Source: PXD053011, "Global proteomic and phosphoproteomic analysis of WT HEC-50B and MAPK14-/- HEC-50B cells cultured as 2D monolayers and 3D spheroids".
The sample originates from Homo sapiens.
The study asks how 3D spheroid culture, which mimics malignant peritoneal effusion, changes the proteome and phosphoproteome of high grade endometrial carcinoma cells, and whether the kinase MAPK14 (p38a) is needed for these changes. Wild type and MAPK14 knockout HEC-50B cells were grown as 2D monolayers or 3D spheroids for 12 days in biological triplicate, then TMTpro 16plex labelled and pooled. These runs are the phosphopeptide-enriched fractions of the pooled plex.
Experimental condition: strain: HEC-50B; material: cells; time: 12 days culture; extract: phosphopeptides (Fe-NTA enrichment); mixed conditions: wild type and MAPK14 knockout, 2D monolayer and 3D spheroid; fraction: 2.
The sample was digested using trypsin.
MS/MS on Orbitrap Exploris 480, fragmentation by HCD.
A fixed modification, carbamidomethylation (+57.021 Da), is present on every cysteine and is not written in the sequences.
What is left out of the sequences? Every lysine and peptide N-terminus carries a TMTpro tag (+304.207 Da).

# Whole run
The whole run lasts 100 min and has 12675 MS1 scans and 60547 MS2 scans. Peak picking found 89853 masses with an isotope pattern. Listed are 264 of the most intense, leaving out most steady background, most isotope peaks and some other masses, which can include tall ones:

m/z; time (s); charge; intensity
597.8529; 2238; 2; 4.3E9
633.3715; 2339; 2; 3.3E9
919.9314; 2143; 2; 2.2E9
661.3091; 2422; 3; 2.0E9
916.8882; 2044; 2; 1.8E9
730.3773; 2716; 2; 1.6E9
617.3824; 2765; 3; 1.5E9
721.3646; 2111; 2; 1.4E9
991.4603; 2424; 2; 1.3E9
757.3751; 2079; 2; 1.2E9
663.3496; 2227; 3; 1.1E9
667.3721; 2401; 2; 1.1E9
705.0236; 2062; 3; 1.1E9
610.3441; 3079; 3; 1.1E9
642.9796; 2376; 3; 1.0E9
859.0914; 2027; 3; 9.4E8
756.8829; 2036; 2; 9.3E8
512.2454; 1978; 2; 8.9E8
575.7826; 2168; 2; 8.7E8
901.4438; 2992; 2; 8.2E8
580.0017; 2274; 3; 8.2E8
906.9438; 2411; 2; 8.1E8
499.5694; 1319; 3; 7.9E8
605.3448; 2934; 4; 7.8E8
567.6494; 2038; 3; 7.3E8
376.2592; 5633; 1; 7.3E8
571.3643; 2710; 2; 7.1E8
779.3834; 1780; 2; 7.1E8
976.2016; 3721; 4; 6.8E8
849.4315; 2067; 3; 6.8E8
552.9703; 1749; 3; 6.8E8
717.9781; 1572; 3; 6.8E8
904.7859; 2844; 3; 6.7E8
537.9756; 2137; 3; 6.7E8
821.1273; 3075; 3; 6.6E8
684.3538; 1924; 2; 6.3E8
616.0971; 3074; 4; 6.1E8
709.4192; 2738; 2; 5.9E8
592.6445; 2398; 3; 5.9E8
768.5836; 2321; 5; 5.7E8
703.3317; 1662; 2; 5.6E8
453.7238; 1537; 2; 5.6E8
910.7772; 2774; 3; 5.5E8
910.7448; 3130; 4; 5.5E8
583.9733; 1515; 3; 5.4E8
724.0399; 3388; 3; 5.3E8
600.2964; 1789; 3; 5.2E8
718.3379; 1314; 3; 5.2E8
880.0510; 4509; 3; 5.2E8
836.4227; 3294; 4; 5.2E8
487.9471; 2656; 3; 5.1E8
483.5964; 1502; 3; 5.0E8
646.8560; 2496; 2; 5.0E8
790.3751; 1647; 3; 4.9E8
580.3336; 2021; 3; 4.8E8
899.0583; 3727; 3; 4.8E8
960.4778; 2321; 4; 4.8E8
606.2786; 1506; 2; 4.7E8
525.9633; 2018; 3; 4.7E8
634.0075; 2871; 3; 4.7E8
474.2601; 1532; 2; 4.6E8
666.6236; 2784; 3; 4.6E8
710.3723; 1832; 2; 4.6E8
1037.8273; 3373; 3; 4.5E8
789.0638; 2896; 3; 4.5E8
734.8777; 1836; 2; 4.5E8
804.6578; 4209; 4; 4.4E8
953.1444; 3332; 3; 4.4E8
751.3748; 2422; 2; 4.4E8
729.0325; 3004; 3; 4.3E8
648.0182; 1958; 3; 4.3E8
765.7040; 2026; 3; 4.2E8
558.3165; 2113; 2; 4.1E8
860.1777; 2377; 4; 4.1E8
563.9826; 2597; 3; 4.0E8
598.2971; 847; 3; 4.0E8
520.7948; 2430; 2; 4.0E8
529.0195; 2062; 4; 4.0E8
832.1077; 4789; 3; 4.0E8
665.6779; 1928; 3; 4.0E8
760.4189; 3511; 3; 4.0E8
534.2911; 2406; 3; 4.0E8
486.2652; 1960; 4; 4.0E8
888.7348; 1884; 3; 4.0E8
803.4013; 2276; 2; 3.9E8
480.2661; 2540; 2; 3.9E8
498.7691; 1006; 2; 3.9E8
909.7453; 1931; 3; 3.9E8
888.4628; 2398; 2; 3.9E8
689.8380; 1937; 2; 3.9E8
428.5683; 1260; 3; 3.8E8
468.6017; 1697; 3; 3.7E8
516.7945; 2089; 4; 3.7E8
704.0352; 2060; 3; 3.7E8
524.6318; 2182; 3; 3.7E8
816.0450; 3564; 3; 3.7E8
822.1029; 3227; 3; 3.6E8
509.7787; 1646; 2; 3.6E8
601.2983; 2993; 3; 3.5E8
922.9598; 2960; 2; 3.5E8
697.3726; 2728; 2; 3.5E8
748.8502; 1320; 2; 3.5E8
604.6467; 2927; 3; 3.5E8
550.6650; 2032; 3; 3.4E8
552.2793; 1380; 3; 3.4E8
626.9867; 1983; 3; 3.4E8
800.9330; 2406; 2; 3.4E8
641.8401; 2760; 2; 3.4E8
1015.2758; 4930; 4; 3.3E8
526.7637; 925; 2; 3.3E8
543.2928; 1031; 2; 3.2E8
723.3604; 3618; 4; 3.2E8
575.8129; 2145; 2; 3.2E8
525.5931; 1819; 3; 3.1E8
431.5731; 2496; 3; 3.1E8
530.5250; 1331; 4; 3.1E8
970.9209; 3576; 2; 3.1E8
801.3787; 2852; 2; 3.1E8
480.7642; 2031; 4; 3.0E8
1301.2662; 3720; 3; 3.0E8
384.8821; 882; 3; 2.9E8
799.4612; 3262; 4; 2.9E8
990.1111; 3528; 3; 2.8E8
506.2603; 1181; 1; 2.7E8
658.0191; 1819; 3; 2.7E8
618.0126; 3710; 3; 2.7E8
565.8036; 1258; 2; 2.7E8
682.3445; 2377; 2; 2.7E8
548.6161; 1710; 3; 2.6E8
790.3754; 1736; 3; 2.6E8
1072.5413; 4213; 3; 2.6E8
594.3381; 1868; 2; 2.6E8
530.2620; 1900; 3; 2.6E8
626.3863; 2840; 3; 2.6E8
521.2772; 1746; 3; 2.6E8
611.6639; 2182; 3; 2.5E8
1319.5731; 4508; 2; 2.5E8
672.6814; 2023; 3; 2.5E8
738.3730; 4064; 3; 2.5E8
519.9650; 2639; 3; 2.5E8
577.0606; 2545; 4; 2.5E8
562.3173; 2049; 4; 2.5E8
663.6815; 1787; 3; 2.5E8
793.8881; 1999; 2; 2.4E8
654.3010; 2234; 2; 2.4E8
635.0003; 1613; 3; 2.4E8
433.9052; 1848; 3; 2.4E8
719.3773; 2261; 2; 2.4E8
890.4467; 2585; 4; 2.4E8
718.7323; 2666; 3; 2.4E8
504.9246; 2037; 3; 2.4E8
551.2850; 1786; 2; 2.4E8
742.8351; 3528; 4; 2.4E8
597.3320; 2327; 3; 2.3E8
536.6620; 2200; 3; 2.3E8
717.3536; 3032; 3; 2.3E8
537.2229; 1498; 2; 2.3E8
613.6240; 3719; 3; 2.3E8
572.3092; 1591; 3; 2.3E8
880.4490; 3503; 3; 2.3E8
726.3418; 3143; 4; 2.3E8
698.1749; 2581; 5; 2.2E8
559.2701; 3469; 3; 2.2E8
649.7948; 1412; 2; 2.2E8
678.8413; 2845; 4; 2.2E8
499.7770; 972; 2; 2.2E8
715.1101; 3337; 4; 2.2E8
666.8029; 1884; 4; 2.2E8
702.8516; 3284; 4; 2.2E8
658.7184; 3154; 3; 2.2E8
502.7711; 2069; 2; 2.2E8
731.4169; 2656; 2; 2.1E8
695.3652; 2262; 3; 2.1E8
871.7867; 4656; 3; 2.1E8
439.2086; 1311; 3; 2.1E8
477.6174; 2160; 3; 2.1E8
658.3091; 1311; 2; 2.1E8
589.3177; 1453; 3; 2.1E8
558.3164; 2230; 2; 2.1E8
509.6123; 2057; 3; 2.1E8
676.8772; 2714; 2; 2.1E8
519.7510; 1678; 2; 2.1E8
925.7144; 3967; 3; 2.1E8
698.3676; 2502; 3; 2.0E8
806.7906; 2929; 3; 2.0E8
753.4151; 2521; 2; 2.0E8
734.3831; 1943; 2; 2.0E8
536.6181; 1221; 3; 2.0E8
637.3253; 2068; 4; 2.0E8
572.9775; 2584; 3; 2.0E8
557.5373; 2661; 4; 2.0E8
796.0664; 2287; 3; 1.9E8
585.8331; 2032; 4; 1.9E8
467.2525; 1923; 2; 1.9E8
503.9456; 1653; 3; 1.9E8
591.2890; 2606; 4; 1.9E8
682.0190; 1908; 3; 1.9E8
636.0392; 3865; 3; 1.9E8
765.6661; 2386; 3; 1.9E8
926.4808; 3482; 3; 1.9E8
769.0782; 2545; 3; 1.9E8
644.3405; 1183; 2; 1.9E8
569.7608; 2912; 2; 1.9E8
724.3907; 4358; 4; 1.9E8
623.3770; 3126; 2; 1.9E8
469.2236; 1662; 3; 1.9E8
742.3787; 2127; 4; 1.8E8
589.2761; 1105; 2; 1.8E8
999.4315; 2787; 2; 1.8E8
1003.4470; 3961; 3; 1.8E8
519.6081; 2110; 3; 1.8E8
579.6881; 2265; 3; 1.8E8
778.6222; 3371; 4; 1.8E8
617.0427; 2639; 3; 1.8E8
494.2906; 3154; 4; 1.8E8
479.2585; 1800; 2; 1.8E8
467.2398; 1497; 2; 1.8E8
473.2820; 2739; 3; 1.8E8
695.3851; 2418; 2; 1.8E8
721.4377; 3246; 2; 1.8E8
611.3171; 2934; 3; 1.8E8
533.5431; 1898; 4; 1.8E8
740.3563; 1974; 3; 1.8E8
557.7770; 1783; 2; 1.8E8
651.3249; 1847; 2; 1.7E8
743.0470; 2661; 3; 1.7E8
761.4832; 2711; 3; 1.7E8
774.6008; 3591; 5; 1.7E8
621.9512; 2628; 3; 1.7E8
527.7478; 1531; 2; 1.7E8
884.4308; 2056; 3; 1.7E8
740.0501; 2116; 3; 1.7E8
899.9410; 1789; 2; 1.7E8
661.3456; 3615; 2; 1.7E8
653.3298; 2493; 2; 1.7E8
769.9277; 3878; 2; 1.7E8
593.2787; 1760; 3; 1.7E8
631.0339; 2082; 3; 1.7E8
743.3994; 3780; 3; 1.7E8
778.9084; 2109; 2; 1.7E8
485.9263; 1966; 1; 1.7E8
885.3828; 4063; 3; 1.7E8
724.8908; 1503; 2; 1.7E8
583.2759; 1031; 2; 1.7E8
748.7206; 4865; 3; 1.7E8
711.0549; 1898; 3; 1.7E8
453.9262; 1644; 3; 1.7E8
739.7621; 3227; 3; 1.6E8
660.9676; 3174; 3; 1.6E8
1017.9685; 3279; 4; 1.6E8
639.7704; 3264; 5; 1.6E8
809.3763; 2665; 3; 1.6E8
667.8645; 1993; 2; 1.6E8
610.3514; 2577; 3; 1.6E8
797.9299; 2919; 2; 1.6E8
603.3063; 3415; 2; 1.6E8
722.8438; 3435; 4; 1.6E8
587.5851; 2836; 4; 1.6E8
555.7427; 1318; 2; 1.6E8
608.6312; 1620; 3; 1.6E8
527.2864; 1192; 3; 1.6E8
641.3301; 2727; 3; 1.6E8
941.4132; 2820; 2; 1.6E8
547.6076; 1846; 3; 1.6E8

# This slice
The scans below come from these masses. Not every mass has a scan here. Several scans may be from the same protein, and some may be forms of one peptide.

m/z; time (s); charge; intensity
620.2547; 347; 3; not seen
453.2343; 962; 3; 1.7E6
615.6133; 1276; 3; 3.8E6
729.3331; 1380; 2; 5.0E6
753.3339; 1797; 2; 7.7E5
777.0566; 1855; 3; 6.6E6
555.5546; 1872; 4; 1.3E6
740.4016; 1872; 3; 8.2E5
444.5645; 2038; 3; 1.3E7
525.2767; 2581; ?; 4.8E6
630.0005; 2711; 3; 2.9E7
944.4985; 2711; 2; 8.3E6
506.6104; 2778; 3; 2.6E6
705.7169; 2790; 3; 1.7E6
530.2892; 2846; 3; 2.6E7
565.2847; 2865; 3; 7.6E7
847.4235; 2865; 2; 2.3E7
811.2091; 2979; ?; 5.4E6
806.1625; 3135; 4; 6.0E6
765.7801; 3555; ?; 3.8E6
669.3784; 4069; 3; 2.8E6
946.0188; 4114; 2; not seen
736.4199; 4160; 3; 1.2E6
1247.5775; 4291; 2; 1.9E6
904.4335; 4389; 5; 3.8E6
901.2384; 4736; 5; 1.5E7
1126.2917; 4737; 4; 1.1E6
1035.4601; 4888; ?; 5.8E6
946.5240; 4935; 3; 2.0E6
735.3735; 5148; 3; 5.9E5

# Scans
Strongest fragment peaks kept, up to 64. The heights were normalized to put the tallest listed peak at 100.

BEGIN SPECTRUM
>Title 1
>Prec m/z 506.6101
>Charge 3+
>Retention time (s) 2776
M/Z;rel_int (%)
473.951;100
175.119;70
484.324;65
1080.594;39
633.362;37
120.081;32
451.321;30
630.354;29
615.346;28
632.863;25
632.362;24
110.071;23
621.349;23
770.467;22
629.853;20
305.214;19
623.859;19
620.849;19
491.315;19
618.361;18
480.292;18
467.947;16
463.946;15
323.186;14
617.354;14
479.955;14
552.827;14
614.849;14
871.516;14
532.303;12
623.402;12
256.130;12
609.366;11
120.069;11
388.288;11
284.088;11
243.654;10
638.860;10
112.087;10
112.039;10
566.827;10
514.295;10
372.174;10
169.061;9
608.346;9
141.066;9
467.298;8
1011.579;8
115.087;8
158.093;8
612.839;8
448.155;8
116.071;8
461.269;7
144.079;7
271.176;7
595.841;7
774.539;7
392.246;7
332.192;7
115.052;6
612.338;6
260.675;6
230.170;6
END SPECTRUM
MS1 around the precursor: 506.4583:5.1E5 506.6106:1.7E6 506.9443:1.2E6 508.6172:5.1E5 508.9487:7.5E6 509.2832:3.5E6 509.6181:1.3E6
Suggested sequence: SS[Phospho]ATFRPVIR
Reliability: 0.95
Source protein: Centrosomal protein of 170 kDa protein B (CEP170B, Q9Y4F5)
Peak identities:
ion	m/z
Imm-R-NH3	112.087
Imm-F	120.081
y(1)-NH3	158.093
y(1)	175.119
y(2)-NH3	271.176
intact tag	305.214
b(1)	392.246
b(2)-H3PO4	461.269
y(4)-NH3	467.298
prec-H3PO4 3+	473.951
y(8) 2+	480.292
y(4)	484.324
b(3)-H3PO4	532.303
b(8)-H3PO4 2+	566.827
y(5)-NH3	623.402
b(4)-H3PO4	633.362
y(6)-NH3	770.467
y(7)-NH3	871.516

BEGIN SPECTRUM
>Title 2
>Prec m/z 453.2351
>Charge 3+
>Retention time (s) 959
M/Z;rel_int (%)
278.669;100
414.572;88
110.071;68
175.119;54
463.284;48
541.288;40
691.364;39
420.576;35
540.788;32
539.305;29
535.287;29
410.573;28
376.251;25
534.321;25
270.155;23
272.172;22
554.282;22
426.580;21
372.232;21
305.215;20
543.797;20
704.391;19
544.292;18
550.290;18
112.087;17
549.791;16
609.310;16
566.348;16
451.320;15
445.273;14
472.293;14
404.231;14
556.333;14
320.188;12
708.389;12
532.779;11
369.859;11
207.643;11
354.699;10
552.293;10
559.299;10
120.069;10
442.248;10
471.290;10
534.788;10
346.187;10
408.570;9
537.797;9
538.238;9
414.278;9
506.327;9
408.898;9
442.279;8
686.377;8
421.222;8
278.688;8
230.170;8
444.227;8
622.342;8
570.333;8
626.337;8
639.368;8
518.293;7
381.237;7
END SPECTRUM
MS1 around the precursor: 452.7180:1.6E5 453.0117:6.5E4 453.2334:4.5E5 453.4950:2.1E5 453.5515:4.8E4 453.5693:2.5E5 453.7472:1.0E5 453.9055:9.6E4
Suggested sequence: ASAST[Phospho]PQRR
Reliability: 0.65
Source protein: Tyrosine-protein kinase transmembrane receptor ROR2 (ROR2, Q01974), if the peptide is right
Peak identities:
ion	m/z
Imm-R-NH3	112.087
y(1)	175.119
y(4)-NH3 2+	270.155
y(4) 2+	278.669
intact tag	305.215
y(5)-H3PO4 2+	320.188
b(1)	376.251
prec-H3PO4 3+	420.576
y(3)-NH3	442.248
b(2)-H2O	445.273
b(2)	463.284
a(3)	506.327
b(3)	534.321
y(4)-NH3	539.305
y(4)	556.333
y(5)-H3PO4	639.368
b(5)-H3PO4	704.391

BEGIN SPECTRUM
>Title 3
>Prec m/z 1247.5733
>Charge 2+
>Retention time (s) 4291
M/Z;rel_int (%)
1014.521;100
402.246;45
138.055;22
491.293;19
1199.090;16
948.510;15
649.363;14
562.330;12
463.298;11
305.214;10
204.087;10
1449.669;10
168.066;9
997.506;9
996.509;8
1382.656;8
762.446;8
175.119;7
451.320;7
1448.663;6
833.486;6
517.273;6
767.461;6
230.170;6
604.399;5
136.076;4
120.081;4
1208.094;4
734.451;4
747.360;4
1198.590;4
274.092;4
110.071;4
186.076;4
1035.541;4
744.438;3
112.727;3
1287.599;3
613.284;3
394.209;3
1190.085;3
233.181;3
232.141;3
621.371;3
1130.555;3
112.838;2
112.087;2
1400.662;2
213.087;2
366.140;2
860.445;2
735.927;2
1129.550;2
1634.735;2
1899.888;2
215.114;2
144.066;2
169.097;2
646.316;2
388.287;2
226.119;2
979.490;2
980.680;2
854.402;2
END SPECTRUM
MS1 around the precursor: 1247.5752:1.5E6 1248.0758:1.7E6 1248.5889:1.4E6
Suggested sequence: WASLADSYS[Phospho]DPGLTEDGLGR
Reliability: 0.98
Source protein: Centrosomal protein of 170 kDa protein B (CEP170B, Q9Y4F5)
Peak identities:
ion	m/z
Imm-R-NH3	112.087
Imm-Y	136.076
y(1)	175.119
internal DP	213.087
y(2)-NH3	215.114
y(2)	232.141
intact tag	305.214
y(4)	402.246
a(1)	463.298
b(1)	491.293
y(5)	517.273
b(2)	562.330
internal PGLTED	613.284
a(3)	621.371
y(6)	646.316
b(3)	649.363
a(4)	734.451
b(4)-H2O	744.438
y(7)	747.360
b(4)	762.446
b(5)	833.486
y(8)	860.445
b(6)	948.510
y(10)-H2O	996.509
y(10)-H2O isotope	997.506
y(10)	1014.521
b(7)	1035.541
y(11)	1129.550
y(11) isotope	1130.555
b(10)-H3PO4	1382.656
y(14)-H3PO4	1448.663
y(14)-H3PO4 isotope	1449.669

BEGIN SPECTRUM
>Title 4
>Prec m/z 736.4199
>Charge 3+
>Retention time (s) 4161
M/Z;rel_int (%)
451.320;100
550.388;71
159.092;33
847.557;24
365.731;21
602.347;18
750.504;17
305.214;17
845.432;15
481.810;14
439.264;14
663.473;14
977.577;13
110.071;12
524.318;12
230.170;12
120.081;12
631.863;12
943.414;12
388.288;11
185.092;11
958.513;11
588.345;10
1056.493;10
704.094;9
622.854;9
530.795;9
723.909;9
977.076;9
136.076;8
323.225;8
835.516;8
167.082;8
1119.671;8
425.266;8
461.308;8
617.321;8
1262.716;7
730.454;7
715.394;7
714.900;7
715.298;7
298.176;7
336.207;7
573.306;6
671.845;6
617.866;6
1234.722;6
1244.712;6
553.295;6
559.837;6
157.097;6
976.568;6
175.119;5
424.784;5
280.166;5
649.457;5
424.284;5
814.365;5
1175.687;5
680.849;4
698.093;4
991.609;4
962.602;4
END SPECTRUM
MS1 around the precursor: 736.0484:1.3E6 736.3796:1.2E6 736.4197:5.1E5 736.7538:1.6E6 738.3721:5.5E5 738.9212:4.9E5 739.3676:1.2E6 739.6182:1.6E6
Suggested sequence: RLSS[Phospho]FIGAGSPSLVK
Reliability: 0.80
Next best: RLS[Phospho]SFIGAGSPSLVK, probability 0.15
The peaks do not settle the modification site.
Source protein: Inactive serine/threonine-protein kinase TEX14 (TEX14, Q8IWB6)
Peak identities (top candidate):
ion	m/z
Imm-F	120.081
internal SP-CO	157.097
internal SP-H2O	167.082
internal SP	185.092
internal PSL-H2O	280.166
internal PSL	298.176
intact tag	305.214
b(4)-H3PO4 2+	365.731
y(5) 2+	424.284
y(5) 2+ isotope	424.784
b(5)-H3PO4 2+	439.264
y(1)	451.320
b(7)-H3PO4 2+	524.318
y(2)	550.388
b(8)-H3PO4 2+	559.837
b(7) 2+	573.306
b(9)-H3PO4 2+	588.345
b(10)-H3PO4 2+	631.863
y(3)	663.473
b(10)-H2O 2+	671.845
b(10) 2+	680.849
b(12)-H3PO4 2+	723.909
b(4)-H3PO4	730.454
y(4)	750.504
y(5)	847.557
y(7)	991.609
y(9)	1119.671
b(9)-H3PO4	1175.687
b(10)-H3PO4	1262.716

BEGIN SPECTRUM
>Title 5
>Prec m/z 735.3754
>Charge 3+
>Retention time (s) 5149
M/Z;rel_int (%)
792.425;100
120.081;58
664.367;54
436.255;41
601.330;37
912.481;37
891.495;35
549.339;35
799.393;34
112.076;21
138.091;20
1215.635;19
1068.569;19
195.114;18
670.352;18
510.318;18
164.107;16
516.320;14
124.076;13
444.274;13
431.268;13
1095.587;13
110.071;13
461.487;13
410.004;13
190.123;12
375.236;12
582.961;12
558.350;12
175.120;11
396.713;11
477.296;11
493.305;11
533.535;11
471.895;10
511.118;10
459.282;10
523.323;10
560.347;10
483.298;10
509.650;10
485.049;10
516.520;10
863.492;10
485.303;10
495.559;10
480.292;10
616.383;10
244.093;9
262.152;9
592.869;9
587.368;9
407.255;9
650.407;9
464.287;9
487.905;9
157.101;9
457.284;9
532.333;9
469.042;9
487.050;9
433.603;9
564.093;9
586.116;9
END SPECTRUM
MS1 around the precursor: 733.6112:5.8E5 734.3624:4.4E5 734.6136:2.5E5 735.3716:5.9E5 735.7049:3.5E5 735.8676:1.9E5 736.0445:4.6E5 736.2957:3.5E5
Suggested sequence: MIDQVFGVLES[Phospho]PELSR
Reliability: 0.90
Source protein: Centrosomal protein of 170 kDa protein B (CEP170B, Q9Y4F5)
Peak identities:
ion	m/z
Imm-F	120.081
y(1)	175.120
internal DQ	244.093
y(2)	262.152
y(3)	375.236
b(1)	436.255
b(2)	549.339
y(5)	601.330
b(3)	664.367
y(6)-H3PO4	670.352
b(4)	792.425
y(7)-H3PO4	799.393
b(5)	891.495
y(8)-H3PO4	912.481
y(10)-H3PO4	1068.569
b(7)	1095.587
y(11)-H3PO4	1215.635

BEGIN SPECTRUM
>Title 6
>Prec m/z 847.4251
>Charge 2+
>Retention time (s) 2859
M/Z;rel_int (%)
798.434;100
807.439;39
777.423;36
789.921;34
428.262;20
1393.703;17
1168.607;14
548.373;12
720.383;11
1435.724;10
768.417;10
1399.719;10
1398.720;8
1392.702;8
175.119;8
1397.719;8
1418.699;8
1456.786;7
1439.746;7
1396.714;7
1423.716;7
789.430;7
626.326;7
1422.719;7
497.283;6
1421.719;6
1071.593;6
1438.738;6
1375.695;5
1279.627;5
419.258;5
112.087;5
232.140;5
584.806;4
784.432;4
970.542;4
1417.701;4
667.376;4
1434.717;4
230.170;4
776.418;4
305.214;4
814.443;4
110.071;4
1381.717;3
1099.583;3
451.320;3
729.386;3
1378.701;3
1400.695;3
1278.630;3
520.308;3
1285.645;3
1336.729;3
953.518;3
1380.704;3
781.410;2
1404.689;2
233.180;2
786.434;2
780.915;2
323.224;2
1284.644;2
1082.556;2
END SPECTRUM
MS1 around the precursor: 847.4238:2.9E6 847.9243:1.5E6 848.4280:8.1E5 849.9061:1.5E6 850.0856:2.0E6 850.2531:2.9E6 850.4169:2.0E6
Suggested sequence: NTFFRES[Phospho]PVGR
Reliability: 0.99
Source protein: Periphilin-1 (PPHLN1, Q8NEY8)
Peak identities:
ion	m/z
Imm-R-NH3	112.087
y(1)	175.119
y(2)	232.140
intact tag	305.214
b(1)	419.258
y(4)	428.262
y(5)-H3PO4	497.283
b(2)	520.308
b(7)-H3PO4 2+	584.806
y(6)-H3PO4	626.326
b(3)	667.376
prec-H3PO4 2+	798.434
b(4)	814.443
b(5)-NH3	953.518
b(5)	970.542
a(6)	1071.593
b(6)-NH3	1082.556
b(6)	1099.583
b(7)-H3PO4	1168.607

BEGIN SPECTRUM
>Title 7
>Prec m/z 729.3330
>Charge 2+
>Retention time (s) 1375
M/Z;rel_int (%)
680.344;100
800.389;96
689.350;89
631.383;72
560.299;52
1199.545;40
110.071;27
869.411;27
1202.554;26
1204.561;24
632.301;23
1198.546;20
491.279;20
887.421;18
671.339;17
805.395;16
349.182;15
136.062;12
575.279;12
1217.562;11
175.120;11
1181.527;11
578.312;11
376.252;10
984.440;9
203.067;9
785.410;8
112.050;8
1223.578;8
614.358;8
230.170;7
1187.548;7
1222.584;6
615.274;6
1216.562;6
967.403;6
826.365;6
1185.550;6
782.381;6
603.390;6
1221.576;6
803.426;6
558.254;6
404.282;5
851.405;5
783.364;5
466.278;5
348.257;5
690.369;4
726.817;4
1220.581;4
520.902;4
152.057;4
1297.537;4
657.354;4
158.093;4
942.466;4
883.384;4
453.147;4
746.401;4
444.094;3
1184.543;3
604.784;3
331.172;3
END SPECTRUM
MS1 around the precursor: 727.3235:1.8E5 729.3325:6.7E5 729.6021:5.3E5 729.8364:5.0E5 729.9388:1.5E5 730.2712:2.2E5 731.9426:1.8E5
Suggested sequence: ADS[Phospho]PAGPESSR
Reliability: 0.99
Source protein: Centrosomal protein of 170 kDa protein B (CEP170B, Q9Y4F5)
Peak identities:
ion	m/z
y(1)-NH3	158.093
y(1)	175.120
y(3)-H2O	331.172
a(1)	348.257
y(3)	349.182
b(1)	376.252
b(2)	491.279
y(5)-NH3	558.254
b(3)-H3PO4	560.299
y(5)	575.279
y(6)-NH3	615.274
y(6)	632.301
b(4)-H3PO4	657.354
prec-H3PO4 2+	680.344
y(8)-H2O	782.381
y(8)-NH3	783.364
b(6)-H3PO4	785.410
y(8)	800.389
b(5)	826.365
y(9)-H3PO4	869.411
b(6)	883.384
y(10)-H3PO4	984.440

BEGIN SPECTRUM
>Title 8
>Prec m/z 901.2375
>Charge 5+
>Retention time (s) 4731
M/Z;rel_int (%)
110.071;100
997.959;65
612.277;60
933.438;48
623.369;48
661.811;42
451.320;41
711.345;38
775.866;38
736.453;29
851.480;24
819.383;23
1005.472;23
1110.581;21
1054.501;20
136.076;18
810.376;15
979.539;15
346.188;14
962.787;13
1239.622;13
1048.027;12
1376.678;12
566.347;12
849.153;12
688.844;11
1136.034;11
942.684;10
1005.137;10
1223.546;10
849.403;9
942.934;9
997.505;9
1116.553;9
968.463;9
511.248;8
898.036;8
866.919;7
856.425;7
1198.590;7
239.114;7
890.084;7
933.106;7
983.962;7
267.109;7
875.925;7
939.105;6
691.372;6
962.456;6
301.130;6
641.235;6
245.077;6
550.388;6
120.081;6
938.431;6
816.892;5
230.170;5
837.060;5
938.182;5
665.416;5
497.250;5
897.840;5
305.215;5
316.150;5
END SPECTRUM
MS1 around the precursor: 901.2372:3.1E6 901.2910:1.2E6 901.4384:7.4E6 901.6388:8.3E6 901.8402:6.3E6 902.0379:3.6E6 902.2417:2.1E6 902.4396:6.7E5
Suggested sequence: RDDSNESDVVESLDEIYHTGTFAQIHEMQDLGDK
Reliability: 0.99
Source protein: Lon protease homolog, mitochondrial (LONP1, P36776)
Peak identities:
ion	m/z
Imm-H	110.071
Imm-F	120.081
Imm-Y	136.076
internal HT	239.114
internal DE	245.077
internal HE	267.109
internal YH	301.130
intact tag	305.215
internal VES	316.150
b(3) 2+	346.188
y(1)	451.320
b(6) 2+	511.248
y(2)	566.347
b(8) 2+	612.277
y(3)	623.369
b(9) 2+	661.811
y(9) 2+	688.844
b(3)	691.372
b(10) 2+	711.345
y(4)	736.453
b(11) 2+	775.866
b(12)-H2O 2+	810.376
b(12) 2+	819.383
b(19) 3+	837.060
y(5)	851.480
b(13)-H2O 2+	866.919
b(13) 2+	875.925
prec-NH3 5+	897.840
prec-NH3 5+ isotope	898.036
b(14) 2+	933.438
b(23) 3+	962.456
b(23) 3+ isotope	962.787
y(6)	979.539
y(15) 2+	997.505
b(15) 2+	997.959
b(24) 3+	1005.137
b(24) 3+ isotope	1005.472
y(16) 2+	1048.027
b(16) 2+	1054.501
y(7)	1110.581
y(17) 2+	1116.553
b(17) 2+	1136.034
b(8)	1223.546
y(8)	1239.622
y(9)	1376.678

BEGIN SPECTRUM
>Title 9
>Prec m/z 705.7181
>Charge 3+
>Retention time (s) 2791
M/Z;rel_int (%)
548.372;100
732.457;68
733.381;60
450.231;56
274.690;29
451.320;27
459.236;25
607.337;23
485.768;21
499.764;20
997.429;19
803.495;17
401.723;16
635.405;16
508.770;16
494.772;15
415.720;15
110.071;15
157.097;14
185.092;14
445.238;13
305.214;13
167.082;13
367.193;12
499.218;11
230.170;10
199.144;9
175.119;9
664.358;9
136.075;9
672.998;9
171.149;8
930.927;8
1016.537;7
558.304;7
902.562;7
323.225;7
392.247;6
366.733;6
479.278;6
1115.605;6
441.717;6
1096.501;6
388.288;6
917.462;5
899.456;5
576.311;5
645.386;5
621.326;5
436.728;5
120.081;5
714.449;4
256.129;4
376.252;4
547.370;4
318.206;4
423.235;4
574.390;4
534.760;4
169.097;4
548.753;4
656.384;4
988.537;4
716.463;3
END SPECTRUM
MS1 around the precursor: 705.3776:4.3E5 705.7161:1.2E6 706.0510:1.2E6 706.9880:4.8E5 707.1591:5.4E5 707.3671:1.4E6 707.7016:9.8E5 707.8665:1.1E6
Suggested sequence: SSQGS[Phospho]PSVVVAPSPK
Reliability: 0.99
Source protein: E3 ubiquitin-protein ligase TTC3 (TTC3, P53804)
Peak identities:
ion	m/z
internal PS-CO	157.097
internal PS-H2O	167.082
internal AP	169.097
internal VV-CO	171.149
internal PS	185.092
internal VV	199.144
internal APS	256.129
y(2) 2+	274.690
intact tag	305.214
y(3) 2+	318.206
y(4) 2+	366.733
b(1)	392.247
y(1)	451.320
b(2)	479.278
y(2)	548.372
b(3)	607.337
y(3)	635.405
b(4)	664.358
y(4)-H2O	714.449
y(4)	732.457
b(5)-H3PO4	733.381
y(5)	803.495
y(6)	902.562
b(7)-H3PO4	917.462
b(7)-H2O	997.429
b(8)-H3PO4	1016.537
b(8)-H2O	1096.501
b(9)-H3PO4	1115.605

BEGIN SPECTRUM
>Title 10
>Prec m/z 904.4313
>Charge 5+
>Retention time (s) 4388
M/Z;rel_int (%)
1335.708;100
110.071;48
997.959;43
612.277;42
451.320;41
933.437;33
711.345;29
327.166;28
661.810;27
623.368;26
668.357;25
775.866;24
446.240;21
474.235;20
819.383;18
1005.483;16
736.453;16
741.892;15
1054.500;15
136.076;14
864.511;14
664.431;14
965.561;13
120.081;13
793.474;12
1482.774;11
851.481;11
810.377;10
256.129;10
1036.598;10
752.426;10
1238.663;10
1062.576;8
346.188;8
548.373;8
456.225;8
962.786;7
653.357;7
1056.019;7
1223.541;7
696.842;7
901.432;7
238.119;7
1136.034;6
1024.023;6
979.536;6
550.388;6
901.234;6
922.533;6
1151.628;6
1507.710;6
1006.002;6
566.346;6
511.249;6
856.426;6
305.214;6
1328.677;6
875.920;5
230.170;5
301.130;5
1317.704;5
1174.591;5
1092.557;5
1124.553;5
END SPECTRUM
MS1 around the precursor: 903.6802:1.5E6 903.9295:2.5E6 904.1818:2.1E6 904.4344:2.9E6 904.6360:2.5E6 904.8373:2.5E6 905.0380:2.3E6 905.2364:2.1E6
Against scan 8, this peptide measures about 15.97 Da heavier. Shared peaks include scan 8's b(16) 2+, b(17) 2+, y(1), y(2), y(3), y(4), y(5) and y(6). Moved by the same mass, divided by the ion's charge: scan 8's y(9) 2+ to 696.842, y(16) 2+ to 1056.019, y(17) 2+ to 1124.553.
Suggested sequence: RDDSNESDVVESLDEIYHTGTFAQIHEM[Oxidation]QDLGDK
Reliability: 0.90
Source protein: Lon protease homolog, mitochondrial (LONP1, P36776)
Peak identities:
ion	m/z
Imm-H	110.071
Imm-F	120.081
Imm-Y	136.076
internal YH	301.130
intact tag	305.214
b(3) 2+	346.188
y(1)	451.320
b(6) 2+	511.249
y(2)	566.346
b(8) 2+	612.277
y(3)	623.368
b(9) 2+	661.810
y(9) 2+	696.842
b(10) 2+	711.345
y(4)	736.453
b(11) 2+	775.866
b(12)-H2O 2+	810.377
b(12) 2+	819.383
y(5)	851.481
b(13) 2+	875.920
b(14) 2+	933.437
y(6)	979.536
b(15) 2+	997.959
y(16)-CH4SO 2+	1024.023
b(16) 2+	1054.500
y(16) 2+	1056.019
y(7)-CH4SO	1062.576
y(17)-CH4SO 2+	1092.557
y(17) 2+	1124.553
b(17) 2+	1136.034
b(8)	1223.541
y(9)-CH4SO	1328.677

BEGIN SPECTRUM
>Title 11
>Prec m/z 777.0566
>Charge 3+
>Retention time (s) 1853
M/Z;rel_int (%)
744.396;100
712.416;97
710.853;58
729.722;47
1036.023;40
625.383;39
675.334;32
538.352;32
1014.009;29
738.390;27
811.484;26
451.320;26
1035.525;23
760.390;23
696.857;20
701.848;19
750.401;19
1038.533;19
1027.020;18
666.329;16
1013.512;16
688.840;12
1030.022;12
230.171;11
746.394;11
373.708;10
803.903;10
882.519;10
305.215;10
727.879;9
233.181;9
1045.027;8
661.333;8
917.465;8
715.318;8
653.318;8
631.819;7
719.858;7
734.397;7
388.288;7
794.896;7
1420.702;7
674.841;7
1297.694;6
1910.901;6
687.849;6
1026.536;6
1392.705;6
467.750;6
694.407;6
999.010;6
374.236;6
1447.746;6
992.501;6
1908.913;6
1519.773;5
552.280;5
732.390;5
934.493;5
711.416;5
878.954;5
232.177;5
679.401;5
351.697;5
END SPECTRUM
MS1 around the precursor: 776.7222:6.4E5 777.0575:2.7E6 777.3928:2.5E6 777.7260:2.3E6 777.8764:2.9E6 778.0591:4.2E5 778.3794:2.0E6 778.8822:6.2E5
Suggested sequence: TS[Phospho]RDTSPSSGSAVSSSK
Reliability: 0.50
Next best: T[Phospho]SRDTSPSSGSAVSSSK, probability 0.25; TSRDTS[Phospho]PSSGSAVSSSK, probability 0.20
The peaks do not settle the modification site.
Source protein: Periphilin-1 (PPHLN1, Q8NEY8)
Peak identities (top candidate):
ion	m/z
intact tag	305.215
b(4)-H3PO4 2+	373.708
y(1)	451.320
b(6)-H3PO4 2+	467.750
y(2)	538.352
y(3)	625.383
b(10)-H3PO4 2+	631.819
b(11)-H3PO4 2+	675.334
y(4)-H2O	694.407
b(12)-H3PO4 2+	710.853
y(4)	712.416
b(11)-H2O 2+	715.318
prec-H3PO4 3+	744.396
b(13)-H3PO4 2+	760.390
b(14)-H3PO4 2+	803.903
y(5)	811.484
y(15) 2+	878.954
y(6)	882.519
b(6)-H3PO4	934.493
y(11)	1297.694
b(12)-H3PO4	1420.702
b(13)-H3PO4	1519.773

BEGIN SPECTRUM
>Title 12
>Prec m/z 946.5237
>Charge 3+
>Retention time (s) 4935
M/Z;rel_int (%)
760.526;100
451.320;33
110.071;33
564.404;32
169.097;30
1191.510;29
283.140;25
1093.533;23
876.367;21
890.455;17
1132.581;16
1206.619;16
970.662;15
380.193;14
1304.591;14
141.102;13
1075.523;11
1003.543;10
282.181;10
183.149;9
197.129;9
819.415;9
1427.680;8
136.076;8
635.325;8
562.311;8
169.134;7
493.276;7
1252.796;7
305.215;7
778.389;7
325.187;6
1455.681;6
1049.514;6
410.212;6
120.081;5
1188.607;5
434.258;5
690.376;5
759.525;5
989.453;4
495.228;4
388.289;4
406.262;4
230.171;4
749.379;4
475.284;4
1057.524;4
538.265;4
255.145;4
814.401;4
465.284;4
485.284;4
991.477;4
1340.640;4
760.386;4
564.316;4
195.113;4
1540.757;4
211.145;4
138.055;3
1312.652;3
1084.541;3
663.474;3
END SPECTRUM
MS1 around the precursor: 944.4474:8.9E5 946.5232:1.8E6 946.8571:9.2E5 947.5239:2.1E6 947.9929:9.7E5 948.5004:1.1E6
Suggested sequence: TS[Phospho]STDLSDIPALPANPIPVIK
Reliability: 0.60
Next best: TSS[Phospho]TDLSDIPALPANPIPVIK, probability 0.30; TSST[Phospho]DLSDIPALPANPIPVIK, probability 0.05
The peaks do not settle the modification site.
Source protein: Poly(A) polymerase alpha (PAPOLA, P51003)
Peak identities (top candidate):
ion	m/z
internal PA-CO	141.102
internal PA	169.097
internal PV-CO	169.134
internal IP-CO	183.149
internal PV	197.129
internal IP	211.145
internal IPA	282.181
internal PAN	283.140
intact tag	305.215
internal NPI	325.187
internal PANP	380.193
b(1)	406.262
y(1)	451.320
b(2)-H3PO4	475.284
internal PANPI	493.276
b(3)-H3PO4	562.311
internal PALPAN	564.316
y(2)	564.404
y(3)	663.474
y(4)	760.526
b(5)-H3PO4	778.389
b(5)	876.367
y(6)	970.662
b(6)	989.453
b(8)-H3PO4	1093.533
b(8)	1191.510
b(9)-H3PO4	1206.619
y(9)	1252.796
b(9)	1304.591

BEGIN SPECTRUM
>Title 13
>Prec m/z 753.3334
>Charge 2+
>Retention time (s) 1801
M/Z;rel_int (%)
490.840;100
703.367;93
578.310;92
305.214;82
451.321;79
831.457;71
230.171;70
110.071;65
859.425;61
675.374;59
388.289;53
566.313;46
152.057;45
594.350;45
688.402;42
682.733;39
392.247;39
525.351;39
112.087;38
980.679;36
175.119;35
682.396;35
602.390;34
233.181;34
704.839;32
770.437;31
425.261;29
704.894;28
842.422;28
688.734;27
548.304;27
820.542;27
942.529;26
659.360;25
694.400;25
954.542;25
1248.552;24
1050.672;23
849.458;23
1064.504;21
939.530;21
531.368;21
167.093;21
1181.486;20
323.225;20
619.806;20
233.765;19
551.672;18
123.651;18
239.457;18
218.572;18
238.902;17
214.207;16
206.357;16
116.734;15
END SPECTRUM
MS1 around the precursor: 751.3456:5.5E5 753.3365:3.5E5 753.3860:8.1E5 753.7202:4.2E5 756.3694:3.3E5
Suggested sequence: unassigned

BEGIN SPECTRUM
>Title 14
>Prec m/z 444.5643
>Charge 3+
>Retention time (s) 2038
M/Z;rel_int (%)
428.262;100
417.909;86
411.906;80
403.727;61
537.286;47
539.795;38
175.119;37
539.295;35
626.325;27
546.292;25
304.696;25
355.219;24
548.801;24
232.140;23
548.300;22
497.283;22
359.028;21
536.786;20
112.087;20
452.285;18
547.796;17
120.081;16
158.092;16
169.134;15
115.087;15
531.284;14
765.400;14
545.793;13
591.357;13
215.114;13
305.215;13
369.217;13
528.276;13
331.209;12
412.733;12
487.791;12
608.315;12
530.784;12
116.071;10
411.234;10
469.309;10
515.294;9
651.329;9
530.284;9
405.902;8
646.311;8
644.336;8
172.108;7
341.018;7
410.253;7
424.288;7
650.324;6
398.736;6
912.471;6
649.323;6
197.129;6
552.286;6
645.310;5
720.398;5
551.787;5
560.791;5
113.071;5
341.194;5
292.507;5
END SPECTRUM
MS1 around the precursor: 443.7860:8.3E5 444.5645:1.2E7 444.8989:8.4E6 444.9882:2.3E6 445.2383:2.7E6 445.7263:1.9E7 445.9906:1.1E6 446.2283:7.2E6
Compared with scan 6, this peptide measures about 362.16 Da lighter. The peaks in common include that scan's y(1), y(2) and y(4). Shifted by that mass: that scan's b(4) to 452.285 (b(1) here).
Suggested sequence: FRES[Phospho]PVGR
Reliability: 0.99
Source protein: Periphilin-1 (PPHLN1, Q8NEY8)
Peak identities:
ion	m/z
Imm-R-NH3	112.087
Imm-F	120.081
y(1)-NH3	158.092
internal PV-CO	169.134
y(1)	175.119
internal PV	197.129
y(2)-NH3	215.114
y(2)	232.140
b(2) 2+	304.696
intact tag	305.215
y(3)	331.209
b(3) 2+	369.217
b(4)-H3PO4 2+	403.727
y(4)-H2O	410.253
y(4)-NH3	411.234
prec-H3PO4 3+	411.906
a(1)	424.288
y(4)	428.262
b(1)	452.285
y(5)-H3PO4	497.283
b(2)-NH3	591.357
y(6)-H3PO4	626.325
b(3)-NH3	720.398

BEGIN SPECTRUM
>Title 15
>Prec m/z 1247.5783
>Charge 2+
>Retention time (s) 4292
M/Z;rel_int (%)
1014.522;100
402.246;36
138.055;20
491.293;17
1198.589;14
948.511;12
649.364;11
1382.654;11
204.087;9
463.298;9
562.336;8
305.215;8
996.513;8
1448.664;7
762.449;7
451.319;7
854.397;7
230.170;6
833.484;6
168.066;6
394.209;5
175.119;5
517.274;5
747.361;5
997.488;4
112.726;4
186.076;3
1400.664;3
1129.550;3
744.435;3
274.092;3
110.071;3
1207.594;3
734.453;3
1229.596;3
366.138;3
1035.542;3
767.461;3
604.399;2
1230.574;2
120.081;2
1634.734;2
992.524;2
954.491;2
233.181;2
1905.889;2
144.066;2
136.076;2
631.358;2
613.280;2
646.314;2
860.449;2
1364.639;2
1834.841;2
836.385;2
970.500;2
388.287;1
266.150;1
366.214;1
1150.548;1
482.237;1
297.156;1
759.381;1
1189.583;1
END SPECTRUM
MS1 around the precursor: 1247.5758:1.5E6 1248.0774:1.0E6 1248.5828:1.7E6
Same precursor as scan 3 and at about the same time. Shared peaks include scan 3's y(1), y(4), y(5), y(6), y(7), y(8), y(10) and y(11).
Suggested sequence: WASLADSYS[Phospho]DPGLTEDGLGR
Reliability: 0.95
Source protein: Centrosomal protein of 170 kDa protein B (CEP170B, Q9Y4F5)
Peak identities:
ion	m/z
Imm-Y	136.076
y(1)	175.119
intact tag	305.215
y(4)	402.246
a(1)	463.298
b(1)	491.293
y(5)	517.274
b(2)	562.336
internal PGLTED	613.280
b(3)-H2O	631.358
y(6)	646.314
b(3)	649.364
a(4)	734.453
b(4)-H2O	744.435
y(7)	747.361
b(4)	762.449
b(5)	833.484
y(8)	860.449
b(6)	948.511
y(10)-H2O	996.513
y(10)-NH3	997.488
y(10)	1014.522
b(7)	1035.542
y(11)	1129.550
b(10)-H3PO4	1382.654
y(14)-H3PO4	1448.664
y(18)-H3PO4	1834.841
y(19)-H3PO4	1905.889

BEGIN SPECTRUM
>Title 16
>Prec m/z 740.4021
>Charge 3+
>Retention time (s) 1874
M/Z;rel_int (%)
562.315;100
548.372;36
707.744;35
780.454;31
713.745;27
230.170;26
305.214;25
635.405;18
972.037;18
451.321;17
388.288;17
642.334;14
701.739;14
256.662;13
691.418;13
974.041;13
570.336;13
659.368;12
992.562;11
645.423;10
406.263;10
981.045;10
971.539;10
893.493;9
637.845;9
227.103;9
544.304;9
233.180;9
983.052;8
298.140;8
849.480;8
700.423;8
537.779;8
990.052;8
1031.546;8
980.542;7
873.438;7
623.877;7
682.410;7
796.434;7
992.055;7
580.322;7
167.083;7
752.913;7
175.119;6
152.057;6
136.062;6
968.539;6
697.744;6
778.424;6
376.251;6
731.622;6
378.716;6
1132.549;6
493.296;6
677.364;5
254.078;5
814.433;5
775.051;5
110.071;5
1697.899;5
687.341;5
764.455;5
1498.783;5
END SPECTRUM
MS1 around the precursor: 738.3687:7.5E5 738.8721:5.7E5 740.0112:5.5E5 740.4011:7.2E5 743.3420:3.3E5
Suggested sequence: TSS[Phospho]PHKEESPK
Reliability: 0.98
Source protein: Poly(A) polymerase alpha (PAPOLA, P51003)
Peak identities:
ion	m/z
Imm-H	110.071
intact tag	305.214
b(1)	406.263
y(1)	451.321
b(2)	493.296
y(2)	548.372
b(3)-H3PO4	562.315
y(3)	635.405
b(4)-H3PO4	659.368
prec-H3PO4 3+	707.744
y(4)	764.455
internal KEES	778.424
y(8) 2+	780.454
b(5)-H3PO4	796.434
y(5)	893.493

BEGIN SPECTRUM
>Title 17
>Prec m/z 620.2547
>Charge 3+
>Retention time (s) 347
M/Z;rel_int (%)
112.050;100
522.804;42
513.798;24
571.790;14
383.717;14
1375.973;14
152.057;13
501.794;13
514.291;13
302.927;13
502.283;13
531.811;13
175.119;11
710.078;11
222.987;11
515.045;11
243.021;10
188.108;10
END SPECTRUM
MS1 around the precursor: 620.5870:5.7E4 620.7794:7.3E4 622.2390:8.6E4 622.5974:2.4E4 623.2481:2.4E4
Suggested sequence: no peptide assigned

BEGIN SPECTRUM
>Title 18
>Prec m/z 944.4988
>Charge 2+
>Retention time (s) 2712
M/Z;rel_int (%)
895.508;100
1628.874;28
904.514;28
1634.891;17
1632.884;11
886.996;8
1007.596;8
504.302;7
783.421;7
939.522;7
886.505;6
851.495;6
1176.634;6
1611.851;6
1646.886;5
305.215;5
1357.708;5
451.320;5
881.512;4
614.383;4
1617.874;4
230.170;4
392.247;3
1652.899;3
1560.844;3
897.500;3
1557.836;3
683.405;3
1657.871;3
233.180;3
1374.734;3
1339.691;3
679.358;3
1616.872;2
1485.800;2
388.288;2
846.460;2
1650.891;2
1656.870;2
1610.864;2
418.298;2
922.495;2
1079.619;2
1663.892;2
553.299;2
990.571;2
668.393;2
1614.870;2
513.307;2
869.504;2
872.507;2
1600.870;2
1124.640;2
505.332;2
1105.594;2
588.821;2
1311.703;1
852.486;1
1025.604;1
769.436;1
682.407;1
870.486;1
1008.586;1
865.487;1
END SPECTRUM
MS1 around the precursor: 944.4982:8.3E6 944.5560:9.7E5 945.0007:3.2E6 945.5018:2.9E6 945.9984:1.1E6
Suggested sequence: SLYDRPAS[Phospho]YK
Reliability: 0.99
Source protein: Platelet-derived growth factor receptor alpha (PDGFRA, P16234)
Peak identities:
ion	m/z
intact tag	305.215
b(1)	392.247
y(1)	451.320
y(6)-H3PO4 2+	504.302
b(2)	505.332
b(8)-H3PO4 2+	588.821
y(2)	614.383
b(3)	668.393
y(3)-H3PO4	683.405
b(4)	783.421
y(5)-H3PO4	851.495
prec-H3PO4 2+	895.508
b(5)-NH3	922.495
b(5)	939.522
y(6)-H3PO4	1007.596
b(8)-H3PO4	1176.634
b(9)-H3PO4	1339.691

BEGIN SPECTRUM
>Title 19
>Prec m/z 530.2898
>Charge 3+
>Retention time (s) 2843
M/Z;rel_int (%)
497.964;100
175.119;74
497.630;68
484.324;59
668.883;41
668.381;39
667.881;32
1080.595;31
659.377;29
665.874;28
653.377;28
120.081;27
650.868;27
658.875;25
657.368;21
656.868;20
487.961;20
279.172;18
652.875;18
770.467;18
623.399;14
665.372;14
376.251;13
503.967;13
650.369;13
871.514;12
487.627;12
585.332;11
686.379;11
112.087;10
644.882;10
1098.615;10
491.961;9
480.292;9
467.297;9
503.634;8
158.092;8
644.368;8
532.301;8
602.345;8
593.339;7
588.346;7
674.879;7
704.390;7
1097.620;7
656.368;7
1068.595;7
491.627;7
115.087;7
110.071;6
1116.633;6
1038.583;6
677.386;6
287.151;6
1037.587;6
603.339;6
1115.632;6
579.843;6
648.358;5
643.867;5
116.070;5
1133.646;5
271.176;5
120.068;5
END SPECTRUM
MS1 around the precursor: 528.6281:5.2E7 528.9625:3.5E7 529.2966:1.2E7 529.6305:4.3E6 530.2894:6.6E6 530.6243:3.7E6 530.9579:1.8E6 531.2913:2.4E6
Relative to scan 1, the neutral mass is about 71.04 Da heavier. The peaks in common include scan 1's y(1), y(4) and y(8) 2+.
Suggested sequence: ASS[Phospho]ATFRPVIR
Reliability: 0.50
Next best: AS[Phospho]SATFRPVIR, probability 0.45
The peaks do not settle the modification site.
Source protein: Centrosomal protein of 170 kDa protein B (CEP170B, Q9Y4F5)
Peak identities (top candidate):
ion	m/z
Imm-R-NH3	112.087
Imm-F	120.081
y(1)-NH3	158.092
y(1)	175.119
y(2)-NH3	271.176
b(1)	376.251
y(4)-NH3	467.297
y(8) 2+	480.292
y(4)	484.324
prec-H3PO4 3+	497.630
prec-H3PO4 3+ isotope	497.964
b(3)-H3PO4	532.301
b(9)-H3PO4 2+	602.345
b(4)-H3PO4	603.339
y(5)-NH3	623.399
b(10)-H3PO4 2+	658.875
b(10)-H3PO4 2+ isotope	659.377
b(5)-H3PO4	704.390
y(6)-NH3	770.467
y(7)-NH3	871.514
y(10)-H3PO4	1115.632
y(10)-H3PO4 isotope	1116.633

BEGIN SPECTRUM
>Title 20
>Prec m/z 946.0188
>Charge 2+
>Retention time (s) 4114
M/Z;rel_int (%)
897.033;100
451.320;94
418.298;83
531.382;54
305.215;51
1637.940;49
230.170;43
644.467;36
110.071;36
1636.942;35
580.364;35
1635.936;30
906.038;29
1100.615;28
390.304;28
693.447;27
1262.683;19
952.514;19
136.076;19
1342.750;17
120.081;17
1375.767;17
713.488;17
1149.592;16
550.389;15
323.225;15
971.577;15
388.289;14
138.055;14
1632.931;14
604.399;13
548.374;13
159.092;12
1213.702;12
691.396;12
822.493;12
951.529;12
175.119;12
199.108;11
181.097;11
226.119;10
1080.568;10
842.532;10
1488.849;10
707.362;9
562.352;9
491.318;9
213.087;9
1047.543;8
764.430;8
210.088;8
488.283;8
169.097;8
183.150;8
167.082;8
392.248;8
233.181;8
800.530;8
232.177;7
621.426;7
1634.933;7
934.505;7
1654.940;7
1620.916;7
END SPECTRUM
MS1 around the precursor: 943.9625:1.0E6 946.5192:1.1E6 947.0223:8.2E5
Suggested sequence: LLLS[Phospho]EEEIEK
Reliability: 0.99
Source protein: Phosphopantothenate--cysteine ligase (PPCS, Q9HAB8)
Peak identities:
ion	m/z
intact tag	305.215
a(1)	390.304
b(1)	418.298
y(1)	451.320
b(2)	531.382
y(2)-H2O	562.352
y(2)	580.364
b(3)	644.467
y(3)	693.447
b(4)-H3PO4	713.488
y(4)	822.493
b(5)-H3PO4	842.532
prec-H3PO4 2+	897.033
y(5)-NH3	934.505
y(5)	951.529
b(6)-H3PO4	971.577
y(6)	1080.568
b(7)-H3PO4	1100.615
y(7)-H3PO4	1149.592
b(8)-H3PO4	1213.702
y(8)-H3PO4	1262.683
b(9)-H3PO4	1342.750
y(9)-H3PO4	1375.767

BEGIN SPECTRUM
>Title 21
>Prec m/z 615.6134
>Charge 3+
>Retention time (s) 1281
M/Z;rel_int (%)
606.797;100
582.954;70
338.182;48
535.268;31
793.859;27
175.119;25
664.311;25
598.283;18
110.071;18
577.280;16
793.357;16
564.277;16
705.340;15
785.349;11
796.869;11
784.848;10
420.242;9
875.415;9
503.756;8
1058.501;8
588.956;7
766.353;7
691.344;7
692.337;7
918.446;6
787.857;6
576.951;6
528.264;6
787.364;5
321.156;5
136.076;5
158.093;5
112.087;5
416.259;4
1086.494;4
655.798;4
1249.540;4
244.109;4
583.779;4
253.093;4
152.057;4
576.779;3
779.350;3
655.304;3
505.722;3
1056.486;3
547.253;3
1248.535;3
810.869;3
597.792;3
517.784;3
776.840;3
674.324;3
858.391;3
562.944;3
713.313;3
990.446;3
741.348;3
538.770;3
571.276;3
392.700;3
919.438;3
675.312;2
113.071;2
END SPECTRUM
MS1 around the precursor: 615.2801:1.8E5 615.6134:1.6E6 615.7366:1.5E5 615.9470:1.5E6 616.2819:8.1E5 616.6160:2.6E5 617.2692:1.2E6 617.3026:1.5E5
Suggested sequence: DDHS[Phospho]ASRQPEYR
Reliability: 0.98
Source protein: Periphilin-1 (PPHLN1, Q8NEY8)
Peak identities:
ion	m/z
Imm-H	110.071
Imm-R-NH3	112.087
Imm-Y	136.076
y(1)-NH3	158.093
y(1)	175.119
internal DH	253.093
y(2)-NH3	321.156
y(2)	338.182
b(1)	420.242
y(8) 2+	503.756
b(7)-H3PO4 2+	528.264
b(2)	535.268
y(4)-NH3	547.253
y(4)	564.277
prec-H3PO4 3+	582.954
y(10)-H3PO4 2+	606.797
y(11)-H3PO4 2+	664.311
y(5)-H2O	674.324
y(5)-NH3	675.312
y(5)	692.337
b(10)-H3PO4 2+	705.340
b(4)-H3PO4	741.348
y(7)-NH3	918.446

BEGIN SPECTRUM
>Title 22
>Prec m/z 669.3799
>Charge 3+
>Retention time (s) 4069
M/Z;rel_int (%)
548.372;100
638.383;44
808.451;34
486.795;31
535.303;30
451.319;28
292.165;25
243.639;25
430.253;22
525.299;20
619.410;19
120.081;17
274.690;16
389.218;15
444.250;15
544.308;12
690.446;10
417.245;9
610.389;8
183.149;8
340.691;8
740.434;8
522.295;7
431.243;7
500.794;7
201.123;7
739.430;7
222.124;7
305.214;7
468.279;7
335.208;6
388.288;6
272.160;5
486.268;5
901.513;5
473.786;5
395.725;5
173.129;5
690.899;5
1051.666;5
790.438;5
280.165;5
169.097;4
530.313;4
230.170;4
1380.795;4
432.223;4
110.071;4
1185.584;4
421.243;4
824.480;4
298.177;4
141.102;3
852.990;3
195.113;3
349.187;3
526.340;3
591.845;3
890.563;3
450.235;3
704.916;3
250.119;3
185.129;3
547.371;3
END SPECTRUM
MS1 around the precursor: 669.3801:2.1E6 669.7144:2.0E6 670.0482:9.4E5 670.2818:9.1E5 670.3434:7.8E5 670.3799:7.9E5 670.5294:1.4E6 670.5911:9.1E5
Suggested sequence: YGITS[Phospho]PISLAAPK
Reliability: 0.99
Source protein: Poly(A) polymerase alpha (PAPOLA, P51003)
Peak identities:
ion	m/z
internal AP-CO	141.102
internal AP	169.097
internal IS-CO	173.129
internal LA	185.129
internal IS	201.123
internal GIT	272.160
y(2) 2+	274.690
internal PIS-H2O	280.165
internal PIS	298.177
intact tag	305.214
y(1)	451.319
b(1)	468.279
b(2)	525.299
y(2)	548.372
a(3)	610.389
y(3)	619.410
b(3)	638.383
y(4)	690.446
b(4)	739.430
b(5)-H3PO4	808.451
y(6)	890.563
b(8)-H2O	1185.584

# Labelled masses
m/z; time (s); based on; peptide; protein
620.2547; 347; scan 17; not assigned; -
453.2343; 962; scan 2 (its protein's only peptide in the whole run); ASAST[Phospho]PQRR (uncertain); ROR2, if the peptide is right (rests on one peptide)
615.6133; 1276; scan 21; DDHS[Phospho]ASRQPEYR; PPHLN1
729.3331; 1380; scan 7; ADS[Phospho]PAGPESSR; CEP170B
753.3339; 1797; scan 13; not assigned; -
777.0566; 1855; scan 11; TS[Phospho]RDTSPSSGSAVSSSK (site uncertain); PPHLN1
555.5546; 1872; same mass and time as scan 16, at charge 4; TSS[Phospho]PHKEESPK; PAPOLA
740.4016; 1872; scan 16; TSS[Phospho]PHKEESPK; PAPOLA
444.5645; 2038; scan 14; FRES[Phospho]PVGR; PPHLN1
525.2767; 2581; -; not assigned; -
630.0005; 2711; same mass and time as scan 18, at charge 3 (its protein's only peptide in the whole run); SLYDRPAS[Phospho]YK; PDGFRA (rests on one peptide)
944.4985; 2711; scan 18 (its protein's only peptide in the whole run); SLYDRPAS[Phospho]YK; PDGFRA (rests on one peptide)
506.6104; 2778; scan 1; SS[Phospho]ATFRPVIR; CEP170B
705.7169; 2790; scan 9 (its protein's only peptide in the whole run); SSQGS[Phospho]PSVVVAPSPK; TTC3 (rests on one peptide)
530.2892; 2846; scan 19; ASS[Phospho]ATFRPVIR (site uncertain); CEP170B
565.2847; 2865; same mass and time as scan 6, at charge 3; NTFFRES[Phospho]PVGR; PPHLN1
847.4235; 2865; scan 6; NTFFRES[Phospho]PVGR; PPHLN1
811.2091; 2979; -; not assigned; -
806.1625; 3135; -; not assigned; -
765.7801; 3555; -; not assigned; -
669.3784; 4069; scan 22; YGITS[Phospho]PISLAAPK; PAPOLA
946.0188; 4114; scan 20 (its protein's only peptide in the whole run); LLLS[Phospho]EEEIEK; PPCS (rests on one peptide)
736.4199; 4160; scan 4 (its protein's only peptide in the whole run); RLSS[Phospho]FIGAGSPSLVK (site uncertain); TEX14 (rests on one peptide)
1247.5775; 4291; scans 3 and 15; WASLADSYS[Phospho]DPGLTEDGLGR; CEP170B
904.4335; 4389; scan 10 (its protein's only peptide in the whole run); RDDSNESDVVESLDEIYHTGTFAQIHEM[Oxidation]QDLGDK; LONP1 (rests on one peptide)
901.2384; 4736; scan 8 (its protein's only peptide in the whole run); RDDSNESDVVESLDEIYHTGTFAQIHEMQDLGDK; LONP1 (rests on one peptide)
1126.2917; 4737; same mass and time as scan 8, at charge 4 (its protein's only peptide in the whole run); RDDSNESDVVESLDEIYHTGTFAQIHEMQDLGDK; LONP1 (rests on one peptide)
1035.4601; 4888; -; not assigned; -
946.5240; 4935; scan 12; TS[Phospho]STDLSDIPALPANPIPVIK (site uncertain); PAPOLA
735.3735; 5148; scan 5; MIDQVFGVLES[Phospho]PELSR; CEP170B

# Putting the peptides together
- Scans 1, 3, 5, 7, 15 and 19: 5 peptides of Centrosomal protein of 170 kDa protein B (CEP170B, Q9Y4F5). These scans cover residues 587-613, 665-684 and 709-719 of its 1589 residues.
- Scans 6, 11, 14 and 21: 4 peptides of Periphilin-1 (PPHLN1, Q8NEY8). These scans cover residues 89-100, 127-137 and 200-216 of its 458 residues.
- Scans 12, 16 and 22: 3 peptides of Poly(A) polymerase alpha (PAPOLA, P51003). These scans cover residues 20-32, 652-662 and 716-736 of its 745 residues.